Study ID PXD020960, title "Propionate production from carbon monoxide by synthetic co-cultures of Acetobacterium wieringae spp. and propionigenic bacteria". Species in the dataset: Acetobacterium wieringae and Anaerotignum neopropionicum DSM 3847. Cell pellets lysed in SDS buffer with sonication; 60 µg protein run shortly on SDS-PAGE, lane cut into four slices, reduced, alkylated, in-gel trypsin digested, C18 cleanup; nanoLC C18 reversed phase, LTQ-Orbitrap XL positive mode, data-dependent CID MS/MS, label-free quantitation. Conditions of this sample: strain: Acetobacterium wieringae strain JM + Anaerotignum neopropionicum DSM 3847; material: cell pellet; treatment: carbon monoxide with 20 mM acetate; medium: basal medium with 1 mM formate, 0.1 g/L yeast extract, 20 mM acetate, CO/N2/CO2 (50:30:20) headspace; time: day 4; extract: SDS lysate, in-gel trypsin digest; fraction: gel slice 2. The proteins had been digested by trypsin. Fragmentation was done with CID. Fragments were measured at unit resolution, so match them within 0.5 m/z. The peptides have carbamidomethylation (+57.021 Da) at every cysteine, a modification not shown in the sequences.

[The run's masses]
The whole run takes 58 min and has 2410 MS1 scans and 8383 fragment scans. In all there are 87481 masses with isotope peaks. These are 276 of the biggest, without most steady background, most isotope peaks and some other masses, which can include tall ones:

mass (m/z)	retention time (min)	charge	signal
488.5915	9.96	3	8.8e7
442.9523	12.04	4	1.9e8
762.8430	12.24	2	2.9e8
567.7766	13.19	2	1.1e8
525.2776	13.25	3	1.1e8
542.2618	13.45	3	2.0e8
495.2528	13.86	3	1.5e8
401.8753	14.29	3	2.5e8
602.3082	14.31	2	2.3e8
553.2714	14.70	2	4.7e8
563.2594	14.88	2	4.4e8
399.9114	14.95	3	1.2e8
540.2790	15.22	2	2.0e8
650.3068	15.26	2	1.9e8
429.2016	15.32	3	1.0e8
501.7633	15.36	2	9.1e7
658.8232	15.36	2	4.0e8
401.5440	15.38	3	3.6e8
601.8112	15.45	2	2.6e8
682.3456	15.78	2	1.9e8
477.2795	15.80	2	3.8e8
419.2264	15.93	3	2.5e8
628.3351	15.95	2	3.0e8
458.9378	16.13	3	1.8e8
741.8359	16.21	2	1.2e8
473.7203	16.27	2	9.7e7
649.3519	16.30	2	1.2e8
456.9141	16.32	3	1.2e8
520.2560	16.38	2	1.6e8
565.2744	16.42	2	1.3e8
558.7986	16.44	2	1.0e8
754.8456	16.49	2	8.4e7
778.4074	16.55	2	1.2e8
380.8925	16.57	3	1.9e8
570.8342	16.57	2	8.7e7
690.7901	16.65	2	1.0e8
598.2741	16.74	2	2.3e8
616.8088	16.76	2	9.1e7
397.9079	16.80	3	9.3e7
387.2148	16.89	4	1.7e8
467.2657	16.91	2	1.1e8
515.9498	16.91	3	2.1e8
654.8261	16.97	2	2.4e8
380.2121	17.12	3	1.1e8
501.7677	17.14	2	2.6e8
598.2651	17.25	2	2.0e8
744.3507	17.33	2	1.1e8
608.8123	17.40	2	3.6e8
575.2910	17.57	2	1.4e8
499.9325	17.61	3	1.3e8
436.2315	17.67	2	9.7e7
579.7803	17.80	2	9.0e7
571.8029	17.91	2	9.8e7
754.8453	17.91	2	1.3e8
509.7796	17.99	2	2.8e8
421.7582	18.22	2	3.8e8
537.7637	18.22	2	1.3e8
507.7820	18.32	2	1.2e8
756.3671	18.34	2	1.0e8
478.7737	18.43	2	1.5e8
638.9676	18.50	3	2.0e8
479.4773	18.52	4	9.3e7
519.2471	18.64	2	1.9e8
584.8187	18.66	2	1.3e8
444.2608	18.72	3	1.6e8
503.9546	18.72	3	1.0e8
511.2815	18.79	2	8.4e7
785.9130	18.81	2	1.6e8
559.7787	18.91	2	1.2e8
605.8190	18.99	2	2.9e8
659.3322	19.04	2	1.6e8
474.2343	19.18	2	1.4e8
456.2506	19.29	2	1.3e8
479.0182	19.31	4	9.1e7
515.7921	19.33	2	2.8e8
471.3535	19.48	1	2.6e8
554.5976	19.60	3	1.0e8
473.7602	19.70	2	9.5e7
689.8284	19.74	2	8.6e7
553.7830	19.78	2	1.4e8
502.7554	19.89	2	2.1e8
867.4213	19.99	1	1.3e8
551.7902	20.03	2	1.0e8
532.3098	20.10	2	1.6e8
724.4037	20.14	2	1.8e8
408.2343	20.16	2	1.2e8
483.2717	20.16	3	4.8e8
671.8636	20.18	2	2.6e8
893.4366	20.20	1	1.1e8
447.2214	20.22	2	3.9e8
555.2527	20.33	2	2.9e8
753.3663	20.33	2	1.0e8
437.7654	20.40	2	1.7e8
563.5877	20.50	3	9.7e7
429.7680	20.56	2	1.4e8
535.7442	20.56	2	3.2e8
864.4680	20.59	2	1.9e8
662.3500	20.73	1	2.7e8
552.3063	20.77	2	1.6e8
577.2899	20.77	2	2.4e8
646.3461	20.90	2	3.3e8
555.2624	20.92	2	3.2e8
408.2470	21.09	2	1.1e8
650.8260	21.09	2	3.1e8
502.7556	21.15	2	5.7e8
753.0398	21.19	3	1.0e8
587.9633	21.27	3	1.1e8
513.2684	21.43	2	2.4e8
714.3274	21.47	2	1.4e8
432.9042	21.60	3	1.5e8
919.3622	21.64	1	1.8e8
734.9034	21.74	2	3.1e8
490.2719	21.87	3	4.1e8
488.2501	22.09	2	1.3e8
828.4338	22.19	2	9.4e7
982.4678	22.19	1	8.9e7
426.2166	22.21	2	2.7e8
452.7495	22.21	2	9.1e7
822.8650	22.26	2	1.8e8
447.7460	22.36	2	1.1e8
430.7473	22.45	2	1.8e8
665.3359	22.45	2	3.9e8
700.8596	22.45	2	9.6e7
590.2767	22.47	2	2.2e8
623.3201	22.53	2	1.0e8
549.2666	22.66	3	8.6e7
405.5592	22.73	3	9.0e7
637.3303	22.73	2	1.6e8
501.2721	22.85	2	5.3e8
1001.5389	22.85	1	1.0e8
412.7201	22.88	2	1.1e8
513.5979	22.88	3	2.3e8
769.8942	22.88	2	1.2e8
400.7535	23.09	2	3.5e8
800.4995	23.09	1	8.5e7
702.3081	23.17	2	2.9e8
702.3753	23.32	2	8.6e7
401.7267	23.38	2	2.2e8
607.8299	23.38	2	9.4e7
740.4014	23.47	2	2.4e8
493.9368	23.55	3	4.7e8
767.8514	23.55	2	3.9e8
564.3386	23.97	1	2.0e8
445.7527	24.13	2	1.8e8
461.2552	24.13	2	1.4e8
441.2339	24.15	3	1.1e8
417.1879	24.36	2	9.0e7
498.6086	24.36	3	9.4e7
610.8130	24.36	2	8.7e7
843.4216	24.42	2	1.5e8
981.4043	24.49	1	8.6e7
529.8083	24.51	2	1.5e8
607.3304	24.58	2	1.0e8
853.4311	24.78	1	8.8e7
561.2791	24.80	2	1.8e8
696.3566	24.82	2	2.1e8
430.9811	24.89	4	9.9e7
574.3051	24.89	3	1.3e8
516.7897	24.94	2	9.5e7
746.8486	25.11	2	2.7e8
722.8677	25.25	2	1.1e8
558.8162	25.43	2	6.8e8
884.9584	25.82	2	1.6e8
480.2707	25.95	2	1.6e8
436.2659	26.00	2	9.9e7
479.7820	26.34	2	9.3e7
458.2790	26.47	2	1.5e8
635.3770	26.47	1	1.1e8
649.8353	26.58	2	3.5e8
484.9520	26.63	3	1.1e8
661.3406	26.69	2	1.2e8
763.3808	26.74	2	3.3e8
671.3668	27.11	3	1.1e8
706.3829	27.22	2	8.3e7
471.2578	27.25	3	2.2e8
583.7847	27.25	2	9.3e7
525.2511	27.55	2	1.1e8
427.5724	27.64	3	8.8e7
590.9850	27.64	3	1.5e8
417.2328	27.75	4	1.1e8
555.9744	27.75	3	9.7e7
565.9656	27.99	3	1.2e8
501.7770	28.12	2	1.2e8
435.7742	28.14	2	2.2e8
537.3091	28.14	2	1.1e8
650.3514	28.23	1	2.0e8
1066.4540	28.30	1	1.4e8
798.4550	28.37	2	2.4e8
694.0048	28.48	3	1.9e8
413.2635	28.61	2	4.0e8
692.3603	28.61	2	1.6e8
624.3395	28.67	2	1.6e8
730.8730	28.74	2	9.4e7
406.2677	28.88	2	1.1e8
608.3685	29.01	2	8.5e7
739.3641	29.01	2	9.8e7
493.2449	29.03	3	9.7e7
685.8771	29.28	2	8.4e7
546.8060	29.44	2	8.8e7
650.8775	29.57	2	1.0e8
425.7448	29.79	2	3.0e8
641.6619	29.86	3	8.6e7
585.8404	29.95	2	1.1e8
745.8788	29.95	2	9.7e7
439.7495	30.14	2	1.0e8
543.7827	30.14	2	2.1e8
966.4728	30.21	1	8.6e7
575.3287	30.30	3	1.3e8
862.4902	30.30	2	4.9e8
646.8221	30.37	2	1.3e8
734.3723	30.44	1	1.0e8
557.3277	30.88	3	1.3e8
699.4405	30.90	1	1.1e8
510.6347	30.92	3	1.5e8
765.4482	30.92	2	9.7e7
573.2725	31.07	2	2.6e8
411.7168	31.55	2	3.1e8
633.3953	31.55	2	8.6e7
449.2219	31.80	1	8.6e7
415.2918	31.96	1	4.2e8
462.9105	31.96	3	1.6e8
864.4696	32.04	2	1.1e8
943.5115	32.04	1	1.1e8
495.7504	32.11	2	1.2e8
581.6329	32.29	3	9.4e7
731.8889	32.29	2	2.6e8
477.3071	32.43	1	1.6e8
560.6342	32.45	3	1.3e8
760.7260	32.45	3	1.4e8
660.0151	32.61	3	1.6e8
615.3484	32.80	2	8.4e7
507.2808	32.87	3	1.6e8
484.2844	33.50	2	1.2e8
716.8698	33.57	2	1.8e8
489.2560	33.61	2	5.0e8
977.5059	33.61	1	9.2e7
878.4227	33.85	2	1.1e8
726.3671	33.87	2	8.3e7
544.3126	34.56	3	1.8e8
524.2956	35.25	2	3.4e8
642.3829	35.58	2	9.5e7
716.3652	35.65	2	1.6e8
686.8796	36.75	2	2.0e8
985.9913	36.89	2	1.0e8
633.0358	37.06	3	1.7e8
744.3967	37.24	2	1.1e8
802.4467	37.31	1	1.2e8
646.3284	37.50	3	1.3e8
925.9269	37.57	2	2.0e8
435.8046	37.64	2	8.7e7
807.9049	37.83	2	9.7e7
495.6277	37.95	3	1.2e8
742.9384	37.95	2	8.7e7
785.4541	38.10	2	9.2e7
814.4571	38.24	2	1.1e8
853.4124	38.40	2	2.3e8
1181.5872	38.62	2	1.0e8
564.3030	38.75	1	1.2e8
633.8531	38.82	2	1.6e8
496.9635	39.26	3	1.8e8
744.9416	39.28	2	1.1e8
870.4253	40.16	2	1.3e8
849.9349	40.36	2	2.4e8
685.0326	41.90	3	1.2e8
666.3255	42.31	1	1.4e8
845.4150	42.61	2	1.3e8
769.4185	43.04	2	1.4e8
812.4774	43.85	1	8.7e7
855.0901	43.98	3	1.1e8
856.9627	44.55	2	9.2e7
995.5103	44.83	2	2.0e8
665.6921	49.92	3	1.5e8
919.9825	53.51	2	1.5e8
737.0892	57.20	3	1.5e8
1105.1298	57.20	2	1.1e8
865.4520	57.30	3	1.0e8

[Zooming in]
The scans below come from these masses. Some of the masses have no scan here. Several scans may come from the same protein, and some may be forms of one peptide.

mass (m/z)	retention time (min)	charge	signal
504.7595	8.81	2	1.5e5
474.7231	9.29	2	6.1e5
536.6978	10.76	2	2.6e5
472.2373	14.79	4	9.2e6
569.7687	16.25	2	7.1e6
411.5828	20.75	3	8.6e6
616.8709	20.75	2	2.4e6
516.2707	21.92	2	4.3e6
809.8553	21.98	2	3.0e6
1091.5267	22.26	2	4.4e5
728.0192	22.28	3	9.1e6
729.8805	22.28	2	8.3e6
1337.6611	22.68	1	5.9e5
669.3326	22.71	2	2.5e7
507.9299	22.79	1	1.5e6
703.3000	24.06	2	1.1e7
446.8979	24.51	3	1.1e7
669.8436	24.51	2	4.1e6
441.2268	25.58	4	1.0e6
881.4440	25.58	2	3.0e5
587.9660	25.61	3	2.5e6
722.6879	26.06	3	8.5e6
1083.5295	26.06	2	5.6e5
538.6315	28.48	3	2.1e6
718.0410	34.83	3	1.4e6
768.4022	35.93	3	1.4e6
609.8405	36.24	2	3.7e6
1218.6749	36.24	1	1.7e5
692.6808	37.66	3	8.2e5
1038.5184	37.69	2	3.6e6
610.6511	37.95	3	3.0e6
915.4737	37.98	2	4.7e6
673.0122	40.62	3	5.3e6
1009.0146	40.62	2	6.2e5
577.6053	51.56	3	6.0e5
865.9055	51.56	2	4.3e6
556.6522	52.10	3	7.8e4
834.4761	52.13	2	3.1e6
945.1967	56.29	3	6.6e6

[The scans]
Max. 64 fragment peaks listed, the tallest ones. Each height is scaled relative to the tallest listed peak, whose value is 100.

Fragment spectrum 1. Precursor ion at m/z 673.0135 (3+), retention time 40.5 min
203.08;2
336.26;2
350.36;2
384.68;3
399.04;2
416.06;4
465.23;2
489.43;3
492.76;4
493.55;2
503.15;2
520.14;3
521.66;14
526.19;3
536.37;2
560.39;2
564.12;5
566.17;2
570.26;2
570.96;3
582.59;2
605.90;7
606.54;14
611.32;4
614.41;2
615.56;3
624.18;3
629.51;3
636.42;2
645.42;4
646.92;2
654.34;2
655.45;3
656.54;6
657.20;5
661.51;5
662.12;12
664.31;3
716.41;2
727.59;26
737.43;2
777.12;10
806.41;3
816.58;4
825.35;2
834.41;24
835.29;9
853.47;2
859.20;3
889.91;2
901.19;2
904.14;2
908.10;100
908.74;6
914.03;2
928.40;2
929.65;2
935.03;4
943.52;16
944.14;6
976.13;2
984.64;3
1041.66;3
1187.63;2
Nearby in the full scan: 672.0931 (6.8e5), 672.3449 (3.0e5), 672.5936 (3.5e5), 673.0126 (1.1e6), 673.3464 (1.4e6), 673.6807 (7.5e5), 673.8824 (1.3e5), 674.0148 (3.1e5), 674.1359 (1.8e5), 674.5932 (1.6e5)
Assignment: MAFDVIEAVGPGGHFLTQK
Reliability: 99%
From: Methyltransferase (mtgB, A0A5D0WHW4)
Labelled peaks: 489.43 is y4, 492.76 is y9++, 521.66 is y10++, 564.12 is b5, 570.96 is y11++, 606.54 is y12++, 662.12 is y13-H2O++, 727.59 is y14++, 777.12 is y15++, 806.41 is b7, 834.41 is y16++, 908.10 is y17++, 943.52 is y18++, 984.64 is y9, 1041.66 is y10, 1187.63 is b12

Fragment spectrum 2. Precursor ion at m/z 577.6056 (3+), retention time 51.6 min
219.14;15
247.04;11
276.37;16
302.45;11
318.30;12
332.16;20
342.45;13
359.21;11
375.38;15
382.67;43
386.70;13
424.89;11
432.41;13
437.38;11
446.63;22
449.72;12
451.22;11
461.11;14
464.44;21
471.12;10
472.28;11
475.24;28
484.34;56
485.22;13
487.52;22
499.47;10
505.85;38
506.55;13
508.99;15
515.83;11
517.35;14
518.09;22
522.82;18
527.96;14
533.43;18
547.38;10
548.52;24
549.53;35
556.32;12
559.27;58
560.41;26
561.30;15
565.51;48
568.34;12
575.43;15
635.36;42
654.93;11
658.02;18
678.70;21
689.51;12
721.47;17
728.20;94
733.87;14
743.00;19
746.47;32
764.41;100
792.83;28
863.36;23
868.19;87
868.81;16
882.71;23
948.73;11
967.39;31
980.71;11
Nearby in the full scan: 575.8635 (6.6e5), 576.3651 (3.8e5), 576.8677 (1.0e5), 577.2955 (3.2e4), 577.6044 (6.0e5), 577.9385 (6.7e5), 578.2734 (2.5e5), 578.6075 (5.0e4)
Assignment: VFFDPDFVEEMVEK
Reliability: 99%
From: Methyltransferase (mtgB, A0A5D0WHW4)
Labelled peaks: 219.14 is a2, 247.04 is b2, 318.30 is y5++, 382.67 is y6++, 432.41 is y7++, 484.34 is b8++, 505.85 is y8++, 635.36 is y5, 678.70 is b11++, 721.47 is b6, 728.20 is b12++, 743.00 is y12++, 764.41 is y6, 792.83 is b13++, 863.36 is y7, 868.19 is b7, 967.39 is b8

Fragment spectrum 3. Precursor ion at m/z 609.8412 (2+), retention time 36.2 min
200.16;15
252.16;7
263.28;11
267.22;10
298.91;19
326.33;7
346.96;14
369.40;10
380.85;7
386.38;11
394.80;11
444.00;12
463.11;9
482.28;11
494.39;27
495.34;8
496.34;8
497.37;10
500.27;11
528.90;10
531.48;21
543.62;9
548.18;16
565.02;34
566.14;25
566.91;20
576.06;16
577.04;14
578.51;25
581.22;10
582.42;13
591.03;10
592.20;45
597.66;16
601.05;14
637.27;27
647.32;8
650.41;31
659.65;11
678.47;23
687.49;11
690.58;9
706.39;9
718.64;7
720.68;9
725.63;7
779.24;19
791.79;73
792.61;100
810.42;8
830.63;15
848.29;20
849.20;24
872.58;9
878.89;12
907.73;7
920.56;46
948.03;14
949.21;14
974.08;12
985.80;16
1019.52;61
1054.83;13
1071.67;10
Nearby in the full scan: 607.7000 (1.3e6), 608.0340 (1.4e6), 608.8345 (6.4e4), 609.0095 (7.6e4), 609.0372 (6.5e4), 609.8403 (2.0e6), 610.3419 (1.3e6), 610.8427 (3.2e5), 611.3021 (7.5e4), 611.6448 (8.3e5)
Assignment: AQVELLAFAEK
Reliability: 99%
From: Acetolactate synthase (ilvB, A0ABY6HDN5)
Labelled peaks: 200.16 is b2, 494.39 is y4, 495.34 is y4 isotope, 565.02 is y5, 601.05 is precursor-H2O++, 678.47 is y6, 725.63 is b7, 791.79 is y7, 872.58 is b8, 920.56 is y8, 1019.52 is y9

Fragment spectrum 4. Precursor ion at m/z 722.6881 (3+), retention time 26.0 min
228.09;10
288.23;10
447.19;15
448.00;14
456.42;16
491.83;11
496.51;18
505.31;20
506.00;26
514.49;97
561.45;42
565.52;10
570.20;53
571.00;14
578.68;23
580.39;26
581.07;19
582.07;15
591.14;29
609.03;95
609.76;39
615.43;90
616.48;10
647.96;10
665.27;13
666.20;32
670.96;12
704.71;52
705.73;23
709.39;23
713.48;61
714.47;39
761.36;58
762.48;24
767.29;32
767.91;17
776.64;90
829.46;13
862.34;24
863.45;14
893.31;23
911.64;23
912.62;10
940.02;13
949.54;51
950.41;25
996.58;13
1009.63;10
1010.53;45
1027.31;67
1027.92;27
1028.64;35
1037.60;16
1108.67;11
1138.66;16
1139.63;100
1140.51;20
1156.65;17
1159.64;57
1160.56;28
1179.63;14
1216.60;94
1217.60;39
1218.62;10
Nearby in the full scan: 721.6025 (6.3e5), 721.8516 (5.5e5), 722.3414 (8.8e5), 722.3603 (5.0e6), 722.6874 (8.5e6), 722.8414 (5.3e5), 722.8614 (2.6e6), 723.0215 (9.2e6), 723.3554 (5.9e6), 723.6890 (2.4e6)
Assignment: NIHMTGGTVVEPTDVPDDIR
Reliability: 99%
From: Methyltransferase (mtgB, A0A5D0WHW4)
Labelled peaks: 228.09 is b2, 288.23 is y2, 456.42 is b9++, 506.00 is b10++, 514.49 is y9++, 561.45 is b11-H2O++, 580.39 is b5-NH3, 615.43 is y5, 616.48 is y5 isotope, 714.47 is y6, 776.64 is b15++, 829.46 is y7, 911.64 is b9, 912.62 is b9 isotope, 940.02 is b18++, 996.58 is b19++, 1010.53 is b10, 1138.66 is y10-H2O, 1139.63 is b11, 1140.51 is b11 isotope, 1156.65 is y10

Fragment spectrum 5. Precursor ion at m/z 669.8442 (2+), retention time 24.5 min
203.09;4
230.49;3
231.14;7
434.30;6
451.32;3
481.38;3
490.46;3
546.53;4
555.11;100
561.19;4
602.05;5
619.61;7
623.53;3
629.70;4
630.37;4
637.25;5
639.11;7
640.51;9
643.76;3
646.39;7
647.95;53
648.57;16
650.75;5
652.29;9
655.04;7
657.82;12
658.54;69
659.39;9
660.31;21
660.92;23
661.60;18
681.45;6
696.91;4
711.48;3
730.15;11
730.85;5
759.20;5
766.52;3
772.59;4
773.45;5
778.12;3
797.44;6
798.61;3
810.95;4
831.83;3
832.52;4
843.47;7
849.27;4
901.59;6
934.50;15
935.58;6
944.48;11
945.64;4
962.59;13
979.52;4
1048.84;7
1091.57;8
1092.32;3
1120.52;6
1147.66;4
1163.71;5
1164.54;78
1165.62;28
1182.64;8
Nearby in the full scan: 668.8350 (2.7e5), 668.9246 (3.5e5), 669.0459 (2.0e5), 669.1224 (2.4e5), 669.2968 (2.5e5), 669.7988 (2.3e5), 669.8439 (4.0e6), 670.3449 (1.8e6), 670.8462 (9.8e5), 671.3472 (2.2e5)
Assignment: TEFFRPALSDR
Reliability: 99%
From: Methyltransferase (mtgB, A0A5D0WHW4)
Labelled peaks: 203.09 is a2, 231.14 is b2, 490.46 is y4, 555.11 is y9++, 640.51 is y6-H2O, 658.54 is y6, 659.39 is y6 isotope, 660.92 is precursor-H2O++, 681.45 is b5, 797.44 is y7-NH3, 798.61 is y7-NH3 isotope, 832.52 is b7-NH3, 934.50 is a8, 944.48 is b8-H2O or y8-NH3, 962.59 is b8, 1091.57 is y9-NH3, 1147.66 is b10-NH3, 1164.54 is b10, 1165.62 is b10 isotope

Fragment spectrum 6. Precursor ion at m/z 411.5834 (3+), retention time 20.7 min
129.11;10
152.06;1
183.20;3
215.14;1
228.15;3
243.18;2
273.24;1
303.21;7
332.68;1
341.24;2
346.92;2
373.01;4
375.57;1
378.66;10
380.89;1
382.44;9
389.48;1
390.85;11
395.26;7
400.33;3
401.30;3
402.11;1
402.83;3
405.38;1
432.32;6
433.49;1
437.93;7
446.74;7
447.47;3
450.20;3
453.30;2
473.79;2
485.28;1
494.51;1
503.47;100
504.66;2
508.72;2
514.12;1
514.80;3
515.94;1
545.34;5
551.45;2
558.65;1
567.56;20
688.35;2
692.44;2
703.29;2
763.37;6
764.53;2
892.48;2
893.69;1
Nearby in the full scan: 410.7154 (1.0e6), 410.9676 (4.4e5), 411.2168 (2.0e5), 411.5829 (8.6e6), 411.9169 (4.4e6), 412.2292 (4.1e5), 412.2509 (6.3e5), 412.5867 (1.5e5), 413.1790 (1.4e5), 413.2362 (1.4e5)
Assignment: VKIEAFIEKR
Reliability: 99%
From: Methyltransferase (mtgB, A0A5D0WHW4)
Labelled peaks: 228.15 is b2, 303.21 is y2, 378.66 is y9+++, 382.44 is y6++, 432.32 is y3, 433.49 is y3 isotope, 437.93 is y7-H2O++, 446.74 is y7++, 503.47 is y8++, 545.34 is y4, 567.56 is y9++, 688.35 is b6, 692.44 is y5, 763.37 is y6, 764.53 is y6 isotope, 892.48 is y7

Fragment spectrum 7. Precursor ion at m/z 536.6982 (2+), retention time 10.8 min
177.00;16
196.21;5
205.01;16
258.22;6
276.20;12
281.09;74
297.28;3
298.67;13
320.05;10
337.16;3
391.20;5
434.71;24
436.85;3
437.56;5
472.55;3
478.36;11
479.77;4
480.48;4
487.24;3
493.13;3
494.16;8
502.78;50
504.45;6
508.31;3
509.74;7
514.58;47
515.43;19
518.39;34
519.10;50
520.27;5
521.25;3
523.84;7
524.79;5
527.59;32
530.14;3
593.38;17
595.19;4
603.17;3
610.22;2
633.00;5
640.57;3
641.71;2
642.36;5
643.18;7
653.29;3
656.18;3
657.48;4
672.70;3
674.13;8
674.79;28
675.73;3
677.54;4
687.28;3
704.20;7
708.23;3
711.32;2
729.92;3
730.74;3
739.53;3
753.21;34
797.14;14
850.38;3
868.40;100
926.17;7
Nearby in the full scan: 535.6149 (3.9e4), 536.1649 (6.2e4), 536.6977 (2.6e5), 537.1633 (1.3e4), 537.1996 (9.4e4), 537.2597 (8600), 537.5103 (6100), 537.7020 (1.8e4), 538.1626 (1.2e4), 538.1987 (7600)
Assignment: GFDCDSDEK
Reliability: 99%
From: Methyltransferase (mtgB, A0A5D0WHW4)
Labelled peaks: 177.00 is a2, 205.01 is b2, 276.20 is y2, 320.05 is b3, 391.20 is y3, 434.71 is y7++, 478.36 is y4, 527.59 is precursor-H2O++, 593.38 is y5, 595.19 is b5, 753.21 is y6, 797.14 is b7, 868.40 is y7, 926.17 is b8

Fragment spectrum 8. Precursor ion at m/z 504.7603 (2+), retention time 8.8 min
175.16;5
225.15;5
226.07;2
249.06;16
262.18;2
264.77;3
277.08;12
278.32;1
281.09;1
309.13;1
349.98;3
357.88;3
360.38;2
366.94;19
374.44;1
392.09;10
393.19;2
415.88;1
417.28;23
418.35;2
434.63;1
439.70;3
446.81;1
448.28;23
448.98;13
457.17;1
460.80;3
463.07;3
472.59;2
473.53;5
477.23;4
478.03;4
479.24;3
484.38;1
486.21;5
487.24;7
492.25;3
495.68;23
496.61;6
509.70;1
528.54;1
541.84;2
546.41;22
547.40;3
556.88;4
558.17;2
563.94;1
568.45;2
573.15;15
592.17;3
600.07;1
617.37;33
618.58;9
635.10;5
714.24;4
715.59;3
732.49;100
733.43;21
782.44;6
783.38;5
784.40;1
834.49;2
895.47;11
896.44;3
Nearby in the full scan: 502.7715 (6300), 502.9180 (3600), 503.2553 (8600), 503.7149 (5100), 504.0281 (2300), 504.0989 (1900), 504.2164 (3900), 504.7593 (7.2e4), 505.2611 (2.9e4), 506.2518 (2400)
Assignment: IYDAEGGKR
Reliability: 99%
From: Methyltransferase (mtgB, A0A5D0WHW4)
Labelled peaks: 175.16 is y1, 249.06 is a2, 277.08 is b2, 360.38 is y3, 366.94 is y7++, 392.09 is b3, 393.19 is b3 isotope, 417.28 is y4, 418.35 is y4 isotope, 448.28 is y8++, 495.68 is precursor-H2O++, 546.41 is y5, 547.40 is y5 isotope, 592.17 is b5, 617.37 is y6, 732.49 is y7, 733.43 is y7 isotope, 895.47 is y8, 896.44 is y8 isotope

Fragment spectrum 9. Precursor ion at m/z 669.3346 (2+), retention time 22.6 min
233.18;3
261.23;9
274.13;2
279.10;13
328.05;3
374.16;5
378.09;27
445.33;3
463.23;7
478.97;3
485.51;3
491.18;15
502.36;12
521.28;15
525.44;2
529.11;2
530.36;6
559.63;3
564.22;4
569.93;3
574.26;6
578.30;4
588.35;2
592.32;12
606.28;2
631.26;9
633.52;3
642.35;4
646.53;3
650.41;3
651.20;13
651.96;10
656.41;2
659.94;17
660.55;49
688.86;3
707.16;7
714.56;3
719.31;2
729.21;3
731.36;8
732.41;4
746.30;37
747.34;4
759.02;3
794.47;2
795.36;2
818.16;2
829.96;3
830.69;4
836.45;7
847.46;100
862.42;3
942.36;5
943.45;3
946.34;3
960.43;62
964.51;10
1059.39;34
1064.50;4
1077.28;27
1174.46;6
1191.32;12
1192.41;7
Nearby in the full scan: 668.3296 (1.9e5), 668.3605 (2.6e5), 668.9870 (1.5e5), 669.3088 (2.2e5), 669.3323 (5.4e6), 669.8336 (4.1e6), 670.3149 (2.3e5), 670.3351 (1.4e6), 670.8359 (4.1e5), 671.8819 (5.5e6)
Assignment: YDVLTDEQINK
Reliability: 99%
From: Methyltransferase (mtgB, A0A5D0WHW4)
Labelled peaks: 261.23 is y2, 279.10 is b2, 374.16 is y3, 378.09 is b3, 463.23 is a4, 491.18 is b4, 502.36 is y4, 521.28 is y9-H2O++, 564.22 is a5, 574.26 is b5-H2O, 592.32 is b5, 631.26 is y5, 660.55 is precursor-H2O++, 707.16 is b6, 729.21 is y6-NH3, 746.30 is y6, 747.34 is y6 isotope, 818.16 is b7-H2O, 836.45 is b7, 847.46 is y7, 942.36 is y8-H2O, 946.34 is b8-H2O, 960.43 is y8, 964.51 is b8, 1059.39 is y9, 1077.28 is b9, 1191.32 is b10, 1192.41 is b10 isotope

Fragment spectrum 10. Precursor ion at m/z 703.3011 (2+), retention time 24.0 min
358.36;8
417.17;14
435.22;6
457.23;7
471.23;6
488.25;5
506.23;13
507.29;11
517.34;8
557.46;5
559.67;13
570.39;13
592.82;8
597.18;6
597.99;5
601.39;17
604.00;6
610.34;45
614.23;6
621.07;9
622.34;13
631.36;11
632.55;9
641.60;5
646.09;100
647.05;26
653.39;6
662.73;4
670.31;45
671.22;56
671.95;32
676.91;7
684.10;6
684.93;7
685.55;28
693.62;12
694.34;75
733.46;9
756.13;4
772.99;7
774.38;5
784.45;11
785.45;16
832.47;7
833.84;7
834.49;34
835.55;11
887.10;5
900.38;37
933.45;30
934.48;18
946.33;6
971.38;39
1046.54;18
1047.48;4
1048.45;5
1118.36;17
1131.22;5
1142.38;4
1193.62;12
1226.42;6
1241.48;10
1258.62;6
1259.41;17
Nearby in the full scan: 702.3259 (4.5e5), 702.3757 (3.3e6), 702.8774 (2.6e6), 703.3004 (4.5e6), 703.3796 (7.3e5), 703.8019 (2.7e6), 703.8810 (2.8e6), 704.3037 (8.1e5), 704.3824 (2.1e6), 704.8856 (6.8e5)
Assignment: DATM(ox)ADYDNFVK
Reliability: 99%
From: Methyltransferase (mtgB, A0A5D0WHW4)
Labelled peaks: 417.17 is b4-H2O, 435.22 is b4, 488.25 is b5-H2O, 506.23 is b5, 559.67 is y9++, 601.39 is y10-H2O++, 610.34 is y10++, 621.07 is b6, 622.34 is y5, 646.09 is y11++, 694.34 is precursor-H2O++, 784.45 is b7, 785.45 is y6, 900.38 is y7, 971.38 is y8, 1118.36 is y9, 1142.38 is b10-H2O, 1241.48 is b11-H2O, 1259.41 is b11

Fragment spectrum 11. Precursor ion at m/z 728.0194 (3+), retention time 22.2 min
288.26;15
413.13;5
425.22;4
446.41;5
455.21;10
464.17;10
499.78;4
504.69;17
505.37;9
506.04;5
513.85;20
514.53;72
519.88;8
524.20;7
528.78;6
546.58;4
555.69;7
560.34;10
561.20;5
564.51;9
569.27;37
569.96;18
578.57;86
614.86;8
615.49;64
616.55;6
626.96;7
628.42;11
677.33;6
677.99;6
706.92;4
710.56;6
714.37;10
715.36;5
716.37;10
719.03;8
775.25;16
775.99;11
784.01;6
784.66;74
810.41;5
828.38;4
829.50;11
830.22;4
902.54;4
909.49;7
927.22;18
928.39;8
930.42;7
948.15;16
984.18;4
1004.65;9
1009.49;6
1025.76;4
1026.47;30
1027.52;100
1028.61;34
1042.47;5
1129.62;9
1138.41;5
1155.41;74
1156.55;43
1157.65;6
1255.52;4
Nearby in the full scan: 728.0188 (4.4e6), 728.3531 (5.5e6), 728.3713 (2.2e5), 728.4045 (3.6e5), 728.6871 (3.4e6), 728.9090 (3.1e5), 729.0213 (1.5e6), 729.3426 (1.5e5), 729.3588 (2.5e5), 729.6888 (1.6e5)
Relative to scan 4, the neutral mass is about 15.99 Da heavier. Shared peaks include that scan's y2, y5, y6 and y7. Moved by the same mass, divided by the ion's charge: that scan's b9 to 927.22, b9++ to 464.17, b10 to 1026.47, b10++ to 513.85, b11 to 1155.41.
Assignment: NIHM(ox)TGGTVVEPTDVPDDIR
Reliability: 99%
From: Methyltransferase (mtgB, A0A5D0WHW4)
Labelled peaks: 288.26 is y2, 464.17 is b9++, 504.69 is b10-H2O++, 513.85 is b10++, 569.27 is b11-H2O++, 578.57 is b11++, 615.49 is y5, 616.55 is y5 isotope, 626.96 is b12++, 628.42 is y11++, 677.33 is b13++, 714.37 is y6, 715.36 is y6 isotope, 784.66 is b15++, 810.41 is b8-H2O, 828.38 is b8, 829.50 is y7, 927.22 is b9, 928.39 is b9 isotope, 930.42 is y8, 948.15 is b18++, 1004.65 is b19++, 1026.47 is b10, 1027.52 is y9, 1028.61 is y9 isotope, 1155.41 is b11, 1255.52 is y11

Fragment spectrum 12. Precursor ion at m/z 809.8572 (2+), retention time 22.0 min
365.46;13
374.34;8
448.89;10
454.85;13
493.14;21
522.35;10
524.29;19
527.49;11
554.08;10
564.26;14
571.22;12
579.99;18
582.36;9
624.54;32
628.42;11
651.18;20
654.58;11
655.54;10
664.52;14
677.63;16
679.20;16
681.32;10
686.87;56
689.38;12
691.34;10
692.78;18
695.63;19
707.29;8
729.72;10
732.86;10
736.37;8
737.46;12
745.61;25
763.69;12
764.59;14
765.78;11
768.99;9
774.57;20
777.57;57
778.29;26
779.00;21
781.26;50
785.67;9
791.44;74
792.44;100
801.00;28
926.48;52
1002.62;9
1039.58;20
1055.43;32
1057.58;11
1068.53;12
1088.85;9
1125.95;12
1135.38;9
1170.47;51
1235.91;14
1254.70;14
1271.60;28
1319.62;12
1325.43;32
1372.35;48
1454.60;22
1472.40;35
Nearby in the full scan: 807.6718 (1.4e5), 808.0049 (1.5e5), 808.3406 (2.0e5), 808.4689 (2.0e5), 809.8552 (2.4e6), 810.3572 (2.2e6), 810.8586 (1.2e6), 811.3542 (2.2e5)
Assignment: FVTTDECDASQAFK
Reliability: 99%
From: Probable nitronate monooxygenase (LNN31_09490, A0ABY6H970)
Labelled peaks: 493.14 is y4, 564.26 is b5, 579.99 is y5, 651.18 is y6, 686.87 is y12++, 736.37 is y13++, 801.00 is precursor-H2O++, 926.48 is y8, 1055.43 is y9, 1170.47 is y10, 1271.60 is y11, 1325.43 is b12, 1372.35 is y12, 1454.60 is b13-H2O or y13-NH3, 1472.40 is b13

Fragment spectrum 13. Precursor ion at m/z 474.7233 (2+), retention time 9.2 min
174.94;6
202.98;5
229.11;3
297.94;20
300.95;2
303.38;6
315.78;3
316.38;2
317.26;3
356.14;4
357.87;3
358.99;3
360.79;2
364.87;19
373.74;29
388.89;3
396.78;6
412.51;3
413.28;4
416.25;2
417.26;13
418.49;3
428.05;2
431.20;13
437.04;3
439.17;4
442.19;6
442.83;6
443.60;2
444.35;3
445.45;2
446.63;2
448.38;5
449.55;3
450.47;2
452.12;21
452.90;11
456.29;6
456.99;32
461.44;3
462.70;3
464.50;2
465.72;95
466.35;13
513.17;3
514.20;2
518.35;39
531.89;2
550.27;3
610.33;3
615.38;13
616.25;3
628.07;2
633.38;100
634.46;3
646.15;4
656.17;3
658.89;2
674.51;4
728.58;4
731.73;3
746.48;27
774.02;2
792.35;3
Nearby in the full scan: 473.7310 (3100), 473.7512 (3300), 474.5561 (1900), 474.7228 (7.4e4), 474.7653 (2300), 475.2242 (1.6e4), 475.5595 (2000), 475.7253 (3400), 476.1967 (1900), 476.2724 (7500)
Assignment: DSLDTNQR
Reliability: 99%
From: Methyltransferase (mtgB, A0A5D0WHW4)
Labelled peaks: 202.98 is b2, 297.94 is b3-H2O, 364.87 is y6-H2O++, 373.74 is y6++, 413.28 is b4-H2O, 417.26 is y3, 431.20 is b4, 465.72 is precursor-H2O++, 518.35 is y4, 615.38 is y5-H2O, 633.38 is y5, 634.46 is y5 isotope, 746.48 is y6

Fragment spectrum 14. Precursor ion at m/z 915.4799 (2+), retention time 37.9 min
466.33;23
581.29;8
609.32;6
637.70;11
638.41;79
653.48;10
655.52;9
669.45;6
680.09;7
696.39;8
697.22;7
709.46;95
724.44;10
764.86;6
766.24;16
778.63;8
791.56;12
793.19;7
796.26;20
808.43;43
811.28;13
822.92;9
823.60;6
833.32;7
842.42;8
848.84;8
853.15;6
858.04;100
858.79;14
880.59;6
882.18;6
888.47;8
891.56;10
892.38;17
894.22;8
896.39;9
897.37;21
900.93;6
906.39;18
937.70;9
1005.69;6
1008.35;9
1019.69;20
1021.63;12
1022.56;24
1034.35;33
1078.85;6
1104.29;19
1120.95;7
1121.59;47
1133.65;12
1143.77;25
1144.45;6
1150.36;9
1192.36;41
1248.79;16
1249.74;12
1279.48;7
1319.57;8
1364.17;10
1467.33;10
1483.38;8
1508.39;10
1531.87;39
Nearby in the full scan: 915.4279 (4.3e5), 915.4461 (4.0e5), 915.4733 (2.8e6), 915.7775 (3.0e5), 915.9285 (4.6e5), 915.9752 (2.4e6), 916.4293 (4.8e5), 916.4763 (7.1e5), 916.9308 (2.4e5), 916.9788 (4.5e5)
Assignment: LANPDADVLLVAGDGSFR
Reliability: 99%
From: Acetolactate synthase (ilvB, A0ABY6HDN5)
Labelled peaks: 466.33 is y4, 581.29 is y5, 638.41 is y6, 669.45 is a7, 709.46 is y7, 796.26 is b8, 808.43 is y8, 823.60 is y16++, 891.56 is b9-H2O, 892.38 is b9-NH3, 906.39 is precursor-H2O++, 1005.69 is b10-NH3, 1022.56 is b10, 1034.35 is y10, 1121.59 is b11, 1133.65 is y11, 1248.79 is y12, 1319.57 is y13, 1531.87 is y15

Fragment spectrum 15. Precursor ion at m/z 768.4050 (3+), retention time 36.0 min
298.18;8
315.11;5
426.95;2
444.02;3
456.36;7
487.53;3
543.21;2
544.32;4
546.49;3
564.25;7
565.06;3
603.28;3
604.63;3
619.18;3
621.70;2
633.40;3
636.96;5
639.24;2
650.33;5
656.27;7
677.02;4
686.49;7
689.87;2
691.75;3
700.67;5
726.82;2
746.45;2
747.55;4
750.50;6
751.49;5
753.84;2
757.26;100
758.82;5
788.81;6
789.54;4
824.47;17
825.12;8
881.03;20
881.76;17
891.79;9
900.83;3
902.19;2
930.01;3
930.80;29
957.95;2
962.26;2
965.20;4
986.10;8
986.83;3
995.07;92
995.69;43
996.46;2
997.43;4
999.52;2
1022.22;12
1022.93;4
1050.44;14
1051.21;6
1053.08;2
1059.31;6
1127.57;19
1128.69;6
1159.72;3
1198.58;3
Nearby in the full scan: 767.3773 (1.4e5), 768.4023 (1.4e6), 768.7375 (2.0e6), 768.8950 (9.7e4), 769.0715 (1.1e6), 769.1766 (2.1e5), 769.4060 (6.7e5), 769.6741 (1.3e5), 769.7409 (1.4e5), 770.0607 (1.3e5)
Assignment: WQEVLANYTAPELDADIKVK
Reliability: 99%
From: Methyltransferase (mtgB, A0A5D0WHW4)
Labelled peaks: 315.11 is b2, 444.02 is b3, 543.21 is b4, 564.25 is y10++, 639.24 is b5-NH3, 650.33 is y12++, 656.27 is b5, 824.47 is y15++, 881.03 is y16++, 930.80 is y17++, 995.07 is y18++, 1050.44 is y19-H2O++ or y19-NH3++, 1127.57 is y10, 1128.69 is y10 isotope, 1198.58 is y11

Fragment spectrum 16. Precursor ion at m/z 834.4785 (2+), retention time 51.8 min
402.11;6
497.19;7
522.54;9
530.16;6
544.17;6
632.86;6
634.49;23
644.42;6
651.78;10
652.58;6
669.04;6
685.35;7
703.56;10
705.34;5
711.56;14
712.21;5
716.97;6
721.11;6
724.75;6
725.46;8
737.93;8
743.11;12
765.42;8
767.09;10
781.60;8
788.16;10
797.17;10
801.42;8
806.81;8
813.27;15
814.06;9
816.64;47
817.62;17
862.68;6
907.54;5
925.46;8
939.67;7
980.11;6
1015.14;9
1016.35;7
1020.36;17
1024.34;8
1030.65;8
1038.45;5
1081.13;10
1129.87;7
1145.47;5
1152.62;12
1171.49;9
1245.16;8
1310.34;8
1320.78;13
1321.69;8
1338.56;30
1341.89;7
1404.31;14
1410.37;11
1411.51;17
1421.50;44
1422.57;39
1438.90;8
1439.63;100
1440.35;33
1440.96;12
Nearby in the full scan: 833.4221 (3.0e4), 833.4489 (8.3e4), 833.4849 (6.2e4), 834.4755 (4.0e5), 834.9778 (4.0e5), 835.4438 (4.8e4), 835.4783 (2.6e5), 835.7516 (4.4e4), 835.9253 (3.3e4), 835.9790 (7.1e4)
Assignment: EKPALICLINSVTPL
Reliability: 99%
From: Methyltransferase (mtgB, A0A5D0WHW4)
Labelled peaks: 743.11 is y7, 907.54 is b8-H2O, 925.46 is b8, 1020.36 is b9-H2O, 1038.45 is b9, 1152.62 is b10, 1338.56 is b12, 1421.50 is b13-H2O, 1422.57 is b13-H2O isotope, 1439.63 is b13

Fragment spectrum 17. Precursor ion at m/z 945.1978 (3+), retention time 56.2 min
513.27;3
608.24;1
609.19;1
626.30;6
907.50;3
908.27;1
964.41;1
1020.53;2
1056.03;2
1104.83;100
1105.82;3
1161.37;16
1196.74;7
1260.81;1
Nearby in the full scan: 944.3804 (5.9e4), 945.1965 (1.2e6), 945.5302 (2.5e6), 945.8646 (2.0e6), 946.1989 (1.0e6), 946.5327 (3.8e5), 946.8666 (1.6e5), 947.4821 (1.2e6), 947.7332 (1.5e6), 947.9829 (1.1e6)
Assignment: LAEQALPALIPGVLEEIKPYEDLVGR
Reliability: 90%
From: Probable nitronate monooxygenase (LNN31_09490, A0ABY6H970)
Labelled peaks: 513.27 is b5, 626.30 is b6, 1104.83 is y20++, 1161.37 is y21++, 1196.74 is y22++

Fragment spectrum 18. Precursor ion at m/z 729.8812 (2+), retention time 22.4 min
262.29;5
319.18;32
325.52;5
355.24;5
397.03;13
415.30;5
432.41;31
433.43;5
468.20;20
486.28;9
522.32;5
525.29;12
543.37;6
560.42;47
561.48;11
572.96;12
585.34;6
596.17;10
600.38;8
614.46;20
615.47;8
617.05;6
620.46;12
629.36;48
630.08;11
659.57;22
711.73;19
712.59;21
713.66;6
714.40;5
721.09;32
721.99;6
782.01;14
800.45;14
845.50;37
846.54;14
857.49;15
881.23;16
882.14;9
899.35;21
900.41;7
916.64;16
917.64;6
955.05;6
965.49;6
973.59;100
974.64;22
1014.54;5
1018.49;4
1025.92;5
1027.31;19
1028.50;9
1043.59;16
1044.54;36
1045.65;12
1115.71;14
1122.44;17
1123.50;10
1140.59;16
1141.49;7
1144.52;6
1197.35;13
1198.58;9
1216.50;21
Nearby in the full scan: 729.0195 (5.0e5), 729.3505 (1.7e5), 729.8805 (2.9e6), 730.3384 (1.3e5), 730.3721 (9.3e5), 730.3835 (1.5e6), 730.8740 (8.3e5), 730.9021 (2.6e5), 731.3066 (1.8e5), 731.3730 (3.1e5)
Assignment: ETLAAGADAVQIGSR
Reliability: 99%
From: Probable nitronate monooxygenase (LNN31_09490, A0ABY6H970)
Labelled peaks: 262.29 is y2, 319.18 is y3, 432.41 is y4, 433.43 is y4 isotope, 468.20 is b5-H2O, 486.28 is b5, 525.29 is b6-H2O, 560.42 is y5, 561.48 is y5 isotope, 614.46 is b7, 615.47 is b7 isotope, 659.57 is y6, 712.59 is y7-H2O, 713.66 is y7-H2O isotope, 721.09 is precursor-H2O++, 800.45 is b9, 845.50 is y8, 846.54 is y8 isotope, 916.64 is y9, 917.64 is y9 isotope, 973.59 is y10, 974.64 is y10 isotope, 1044.54 is y11, 1045.65 is y11 isotope, 1115.71 is y12, 1140.59 is b12, 1141.49 is b12 isotope

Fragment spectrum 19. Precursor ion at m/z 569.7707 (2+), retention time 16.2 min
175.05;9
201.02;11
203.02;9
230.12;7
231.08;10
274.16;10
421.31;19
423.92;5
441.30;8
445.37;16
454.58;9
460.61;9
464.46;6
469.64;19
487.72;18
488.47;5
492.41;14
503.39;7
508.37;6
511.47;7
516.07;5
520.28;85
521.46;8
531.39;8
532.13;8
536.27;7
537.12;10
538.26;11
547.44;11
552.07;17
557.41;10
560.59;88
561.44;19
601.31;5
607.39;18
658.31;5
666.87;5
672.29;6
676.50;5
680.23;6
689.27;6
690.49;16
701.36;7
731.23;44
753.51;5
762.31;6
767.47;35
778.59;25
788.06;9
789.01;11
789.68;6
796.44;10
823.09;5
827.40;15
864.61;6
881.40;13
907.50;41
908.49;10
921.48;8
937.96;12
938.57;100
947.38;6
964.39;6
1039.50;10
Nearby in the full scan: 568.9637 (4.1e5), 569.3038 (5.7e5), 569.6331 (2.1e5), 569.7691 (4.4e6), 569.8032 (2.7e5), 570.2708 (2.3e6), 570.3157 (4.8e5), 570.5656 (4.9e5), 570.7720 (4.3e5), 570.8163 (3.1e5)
Assignment: VTGNCDAFVR
Reliability: 99%
From: Acetolactate synthase (ilvB, A0ABY6HDN5)
Labelled peaks: 175.05 is y1, 201.02 is b2, 230.12 is a3, 274.16 is y2, 421.31 is y3, 441.30 is y7++, 492.41 is y4, 520.28 is y9++, 532.13 is b5, 560.59 is precursor-H2O++, 607.39 is y5, 701.36 is b7-NH3, 767.47 is y6, 881.40 is y7, 921.48 is y8-NH3, 938.57 is y8, 947.38 is b9-NH3, 964.39 is b9, 1039.50 is y9

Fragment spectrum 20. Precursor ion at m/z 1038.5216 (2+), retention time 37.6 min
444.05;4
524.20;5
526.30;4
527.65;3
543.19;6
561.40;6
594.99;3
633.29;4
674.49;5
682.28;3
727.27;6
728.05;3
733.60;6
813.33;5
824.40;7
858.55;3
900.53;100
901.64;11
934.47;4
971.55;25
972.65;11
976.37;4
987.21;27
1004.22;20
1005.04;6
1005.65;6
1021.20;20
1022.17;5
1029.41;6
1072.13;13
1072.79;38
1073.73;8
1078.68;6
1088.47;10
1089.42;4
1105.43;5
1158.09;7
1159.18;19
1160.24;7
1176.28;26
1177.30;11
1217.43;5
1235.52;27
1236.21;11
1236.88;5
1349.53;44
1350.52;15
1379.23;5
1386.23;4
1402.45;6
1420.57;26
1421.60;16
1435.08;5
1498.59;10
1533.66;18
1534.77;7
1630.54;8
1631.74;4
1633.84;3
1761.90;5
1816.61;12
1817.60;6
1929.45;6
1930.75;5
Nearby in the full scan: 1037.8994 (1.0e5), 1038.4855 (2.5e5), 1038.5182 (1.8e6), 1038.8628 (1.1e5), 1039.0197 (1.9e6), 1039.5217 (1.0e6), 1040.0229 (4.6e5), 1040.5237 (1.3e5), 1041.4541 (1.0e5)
Compared with scan 15, this peptide measures about 227.16 Da lighter. Shared peaks include scan 15's b3. Moved by the same mass: that scan's y10 to 900.53 (y8 here), y11 to 971.55 (y9 here).
Assignment: WQEVLANYTAPELDADIK
Reliability: 99%
From: Methyltransferase (mtgB, A0A5D0WHW4)
Labelled peaks: 444.05 is b3, 526.30 is b4-NH3, 561.40 is y5, 674.49 is y6, 727.27 is b6, 813.33 is a7, 824.40 is b7-NH3, 900.53 is y8, 901.64 is y8 isotope, 971.55 is y9, 972.65 is y9 isotope, 976.37 is a8, 987.21 is b8-NH3, 1004.22 is b8, 1005.04 is b8 isotope, 1029.41 is precursor-H2O++, 1072.79 is y10, 1073.73 is y10 isotope, 1088.47 is b9-NH3, 1089.42 is b9-NH3 isotope, 1105.43 is b9, 1176.28 is b10, 1177.30 is b10 isotope, 1217.43 is y11-H2O, 1235.52 is y11, 1349.53 is y12, 1350.52 is y12 isotope, 1420.57 is y13, 1421.60 is y13 isotope, 1498.59 is b13-NH3, 1533.66 is y14, 1534.77 is y14 isotope, 1630.54 is b14, 1761.90 is y16, 1816.61 is b16, 1817.60 is b16 isotope

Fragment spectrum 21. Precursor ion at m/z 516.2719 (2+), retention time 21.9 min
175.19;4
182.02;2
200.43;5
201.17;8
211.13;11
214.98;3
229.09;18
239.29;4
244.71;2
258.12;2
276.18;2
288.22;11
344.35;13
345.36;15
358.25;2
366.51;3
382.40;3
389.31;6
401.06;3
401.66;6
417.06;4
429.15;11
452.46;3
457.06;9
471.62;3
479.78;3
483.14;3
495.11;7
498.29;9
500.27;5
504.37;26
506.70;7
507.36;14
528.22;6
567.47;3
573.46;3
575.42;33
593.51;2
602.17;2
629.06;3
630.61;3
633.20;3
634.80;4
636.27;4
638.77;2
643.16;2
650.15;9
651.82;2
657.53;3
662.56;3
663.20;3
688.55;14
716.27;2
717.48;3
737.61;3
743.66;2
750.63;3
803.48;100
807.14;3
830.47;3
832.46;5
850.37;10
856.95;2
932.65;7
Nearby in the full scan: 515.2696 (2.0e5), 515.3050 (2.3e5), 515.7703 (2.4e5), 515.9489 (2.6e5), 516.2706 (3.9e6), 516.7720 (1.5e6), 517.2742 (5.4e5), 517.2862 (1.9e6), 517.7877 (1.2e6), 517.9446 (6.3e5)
Assignment: VEDLADTIR
Reliability: 99%
From: Acetolactate synthase (ilvB, A0ABY6HDN5)
Labelled peaks: 175.19 is y1, 201.17 is a2, 211.13 is b2-H2O, 229.09 is b2, 288.22 is y2, 344.35 is b3, 389.31 is y3, 457.06 is b4, 504.37 is y4, 507.36 is precursor-H2O++, 528.22 is b5, 575.42 is y5, 688.55 is y6, 803.48 is y7, 932.65 is y8

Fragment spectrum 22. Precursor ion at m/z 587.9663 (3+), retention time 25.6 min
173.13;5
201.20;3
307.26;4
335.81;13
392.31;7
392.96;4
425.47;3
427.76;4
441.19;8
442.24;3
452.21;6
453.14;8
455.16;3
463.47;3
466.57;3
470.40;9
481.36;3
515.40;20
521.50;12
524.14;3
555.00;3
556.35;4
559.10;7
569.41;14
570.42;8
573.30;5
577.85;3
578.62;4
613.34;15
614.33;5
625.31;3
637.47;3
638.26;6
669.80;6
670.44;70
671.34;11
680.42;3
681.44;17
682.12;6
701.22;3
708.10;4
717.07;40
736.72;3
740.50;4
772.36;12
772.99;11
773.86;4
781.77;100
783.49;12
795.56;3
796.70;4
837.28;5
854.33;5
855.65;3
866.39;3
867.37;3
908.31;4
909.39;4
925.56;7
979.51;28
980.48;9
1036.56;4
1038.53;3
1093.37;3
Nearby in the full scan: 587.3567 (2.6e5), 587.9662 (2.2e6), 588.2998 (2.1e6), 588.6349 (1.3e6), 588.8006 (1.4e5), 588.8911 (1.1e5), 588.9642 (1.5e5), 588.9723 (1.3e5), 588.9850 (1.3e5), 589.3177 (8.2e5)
Assignment: SLEASHVIAAIGGDHER
Reliability: 99%
From: Cysteine desulfurase (iscS_3, A0A1F2PHN3)
Labelled peaks: 173.13 is a2, 201.20 is b2, 335.81 is y6++, 427.76 is y8++, 441.19 is y3, 442.24 is y3 isotope, 463.47 is y9++, 470.40 is b5-H2O, 521.50 is y15+++, 556.35 is y4, 569.41 is y11++, 613.34 is y5, 614.33 is y5 isotope, 625.31 is b6, 670.44 is y6, 671.34 is y6 isotope, 681.44 is y13++, 717.07 is y14++, 781.77 is y15++, 783.49 is y7, 925.56 is y9, 979.51 is b10, 980.48 is b10 isotope, 1038.53 is y10

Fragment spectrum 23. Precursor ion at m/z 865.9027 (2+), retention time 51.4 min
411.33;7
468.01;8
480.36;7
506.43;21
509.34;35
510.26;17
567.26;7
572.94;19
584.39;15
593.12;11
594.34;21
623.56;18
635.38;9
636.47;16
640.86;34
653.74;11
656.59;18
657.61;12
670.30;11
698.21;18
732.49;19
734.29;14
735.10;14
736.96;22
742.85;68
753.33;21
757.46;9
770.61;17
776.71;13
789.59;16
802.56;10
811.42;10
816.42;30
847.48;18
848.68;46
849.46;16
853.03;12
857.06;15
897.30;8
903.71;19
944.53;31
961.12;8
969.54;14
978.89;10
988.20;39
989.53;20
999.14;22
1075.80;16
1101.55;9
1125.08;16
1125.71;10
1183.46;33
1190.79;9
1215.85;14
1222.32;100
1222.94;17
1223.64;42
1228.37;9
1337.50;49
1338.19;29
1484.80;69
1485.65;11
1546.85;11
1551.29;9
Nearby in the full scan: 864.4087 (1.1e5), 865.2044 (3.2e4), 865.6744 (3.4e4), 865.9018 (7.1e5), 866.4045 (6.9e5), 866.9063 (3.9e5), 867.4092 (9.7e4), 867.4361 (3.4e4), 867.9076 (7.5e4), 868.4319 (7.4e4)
Assignment: VFFDPDFVEEMVEK
Reliability: 95%
From: Methyltransferase (mtgB, A0A5D0WHW4)
Labelled peaks: 506.43 is y4, 509.34 is b4, 635.38 is y5, 742.85 is y12++, 816.42 is y13++, 857.06 is precursor-H2O++, 1125.71 is y9, 1222.32 is y10, 1337.50 is y11, 1484.80 is y12, 1485.65 is y12 isotope

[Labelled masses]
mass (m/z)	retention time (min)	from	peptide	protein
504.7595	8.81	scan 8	IYDAEGGKR	mtgB
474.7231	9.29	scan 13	DSLDTNQR	mtgB
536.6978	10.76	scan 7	GFDCDSDEK	mtgB
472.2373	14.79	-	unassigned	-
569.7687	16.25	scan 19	VTGNCDAFVR	ilvB
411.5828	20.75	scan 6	VKIEAFIEKR	mtgB
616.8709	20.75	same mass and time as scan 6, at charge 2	VKIEAFIEKR	mtgB
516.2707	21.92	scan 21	VEDLADTIR	ilvB
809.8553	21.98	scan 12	FVTTDECDASQAFK	Probable nitronate monooxygenase (A0ABY6H970)
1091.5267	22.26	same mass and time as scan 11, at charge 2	NIHM(ox)TGGTVVEPTDVPDDIR	mtgB
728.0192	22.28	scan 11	NIHM(ox)TGGTVVEPTDVPDDIR	mtgB
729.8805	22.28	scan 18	ETLAAGADAVQIGSR	Probable nitronate monooxygenase (A0ABY6H970)
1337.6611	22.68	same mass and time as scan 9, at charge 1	YDVLTDEQINK	mtgB
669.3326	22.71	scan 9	YDVLTDEQINK	mtgB
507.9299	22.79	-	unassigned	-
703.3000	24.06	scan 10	DATM(ox)ADYDNFVK	mtgB
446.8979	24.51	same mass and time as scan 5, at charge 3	TEFFRPALSDR	mtgB
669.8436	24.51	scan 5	TEFFRPALSDR	mtgB
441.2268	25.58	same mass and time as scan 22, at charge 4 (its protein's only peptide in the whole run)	SLEASHVIAAIGGDHER	Cysteine desulfurase (A0A1F2PHN3) (rests on one peptide)
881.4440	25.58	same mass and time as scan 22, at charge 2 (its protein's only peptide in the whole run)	SLEASHVIAAIGGDHER	Cysteine desulfurase (A0A1F2PHN3) (rests on one peptide)
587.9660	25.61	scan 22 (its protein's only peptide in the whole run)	SLEASHVIAAIGGDHER	Cysteine desulfurase (A0A1F2PHN3) (rests on one peptide)
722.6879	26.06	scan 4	NIHMTGGTVVEPTDVPDDIR	mtgB
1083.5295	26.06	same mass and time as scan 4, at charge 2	NIHMTGGTVVEPTDVPDDIR	mtgB
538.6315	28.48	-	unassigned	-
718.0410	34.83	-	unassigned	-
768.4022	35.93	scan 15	WQEVLANYTAPELDADIKVK	mtgB
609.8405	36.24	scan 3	AQVELLAFAEK	ilvB
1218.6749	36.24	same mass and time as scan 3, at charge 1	AQVELLAFAEK	ilvB
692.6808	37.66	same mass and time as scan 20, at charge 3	WQEVLANYTAPELDADIK	mtgB
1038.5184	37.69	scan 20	WQEVLANYTAPELDADIK	mtgB
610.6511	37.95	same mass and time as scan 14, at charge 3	LANPDADVLLVAGDGSFR	ilvB
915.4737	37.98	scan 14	LANPDADVLLVAGDGSFR	ilvB
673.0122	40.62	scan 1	MAFDVIEAVGPGGHFLTQK	mtgB
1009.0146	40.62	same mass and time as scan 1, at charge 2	MAFDVIEAVGPGGHFLTQK	mtgB
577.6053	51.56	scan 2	VFFDPDFVEEMVEK	mtgB
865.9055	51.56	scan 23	VFFDPDFVEEMVEK	mtgB
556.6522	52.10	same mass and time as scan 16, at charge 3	EKPALICLINSVTPL	mtgB
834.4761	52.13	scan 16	EKPALICLINSVTPL	mtgB
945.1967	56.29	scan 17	LAEQALPALIPGVLEEIKPYEDLVGR	Probable nitronate monooxygenase (A0ABY6H970)

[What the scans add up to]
- Scans 1, 2, 4, 5, 6, 7, 8, 9, 10, 11, 13, 15, 16, 20 and 23: 13 peptides of Methyltransferase (mtgB, A0A5D0WHW4). These scans cover residues 5-15, 52-65, 99-119, 126-145, 190-204, 377-404, 412-422, 431-438 and 443-470 of its 476 residues.
- Scans 3, 14, 19 and 21: 4 peptides of Acetolactate synthase (ilvB, A0ABY6HDN5). These scans cover residues 139-147, 222-232, 287-296 and 422-439 of its 553 residues.
- Scans 12, 17 and 18: 3 peptides of Probable nitronate monooxygenase (LNN31_09490, A0ABY6H970). These scans cover residues 181-206 and 224-252 of its 356 residues.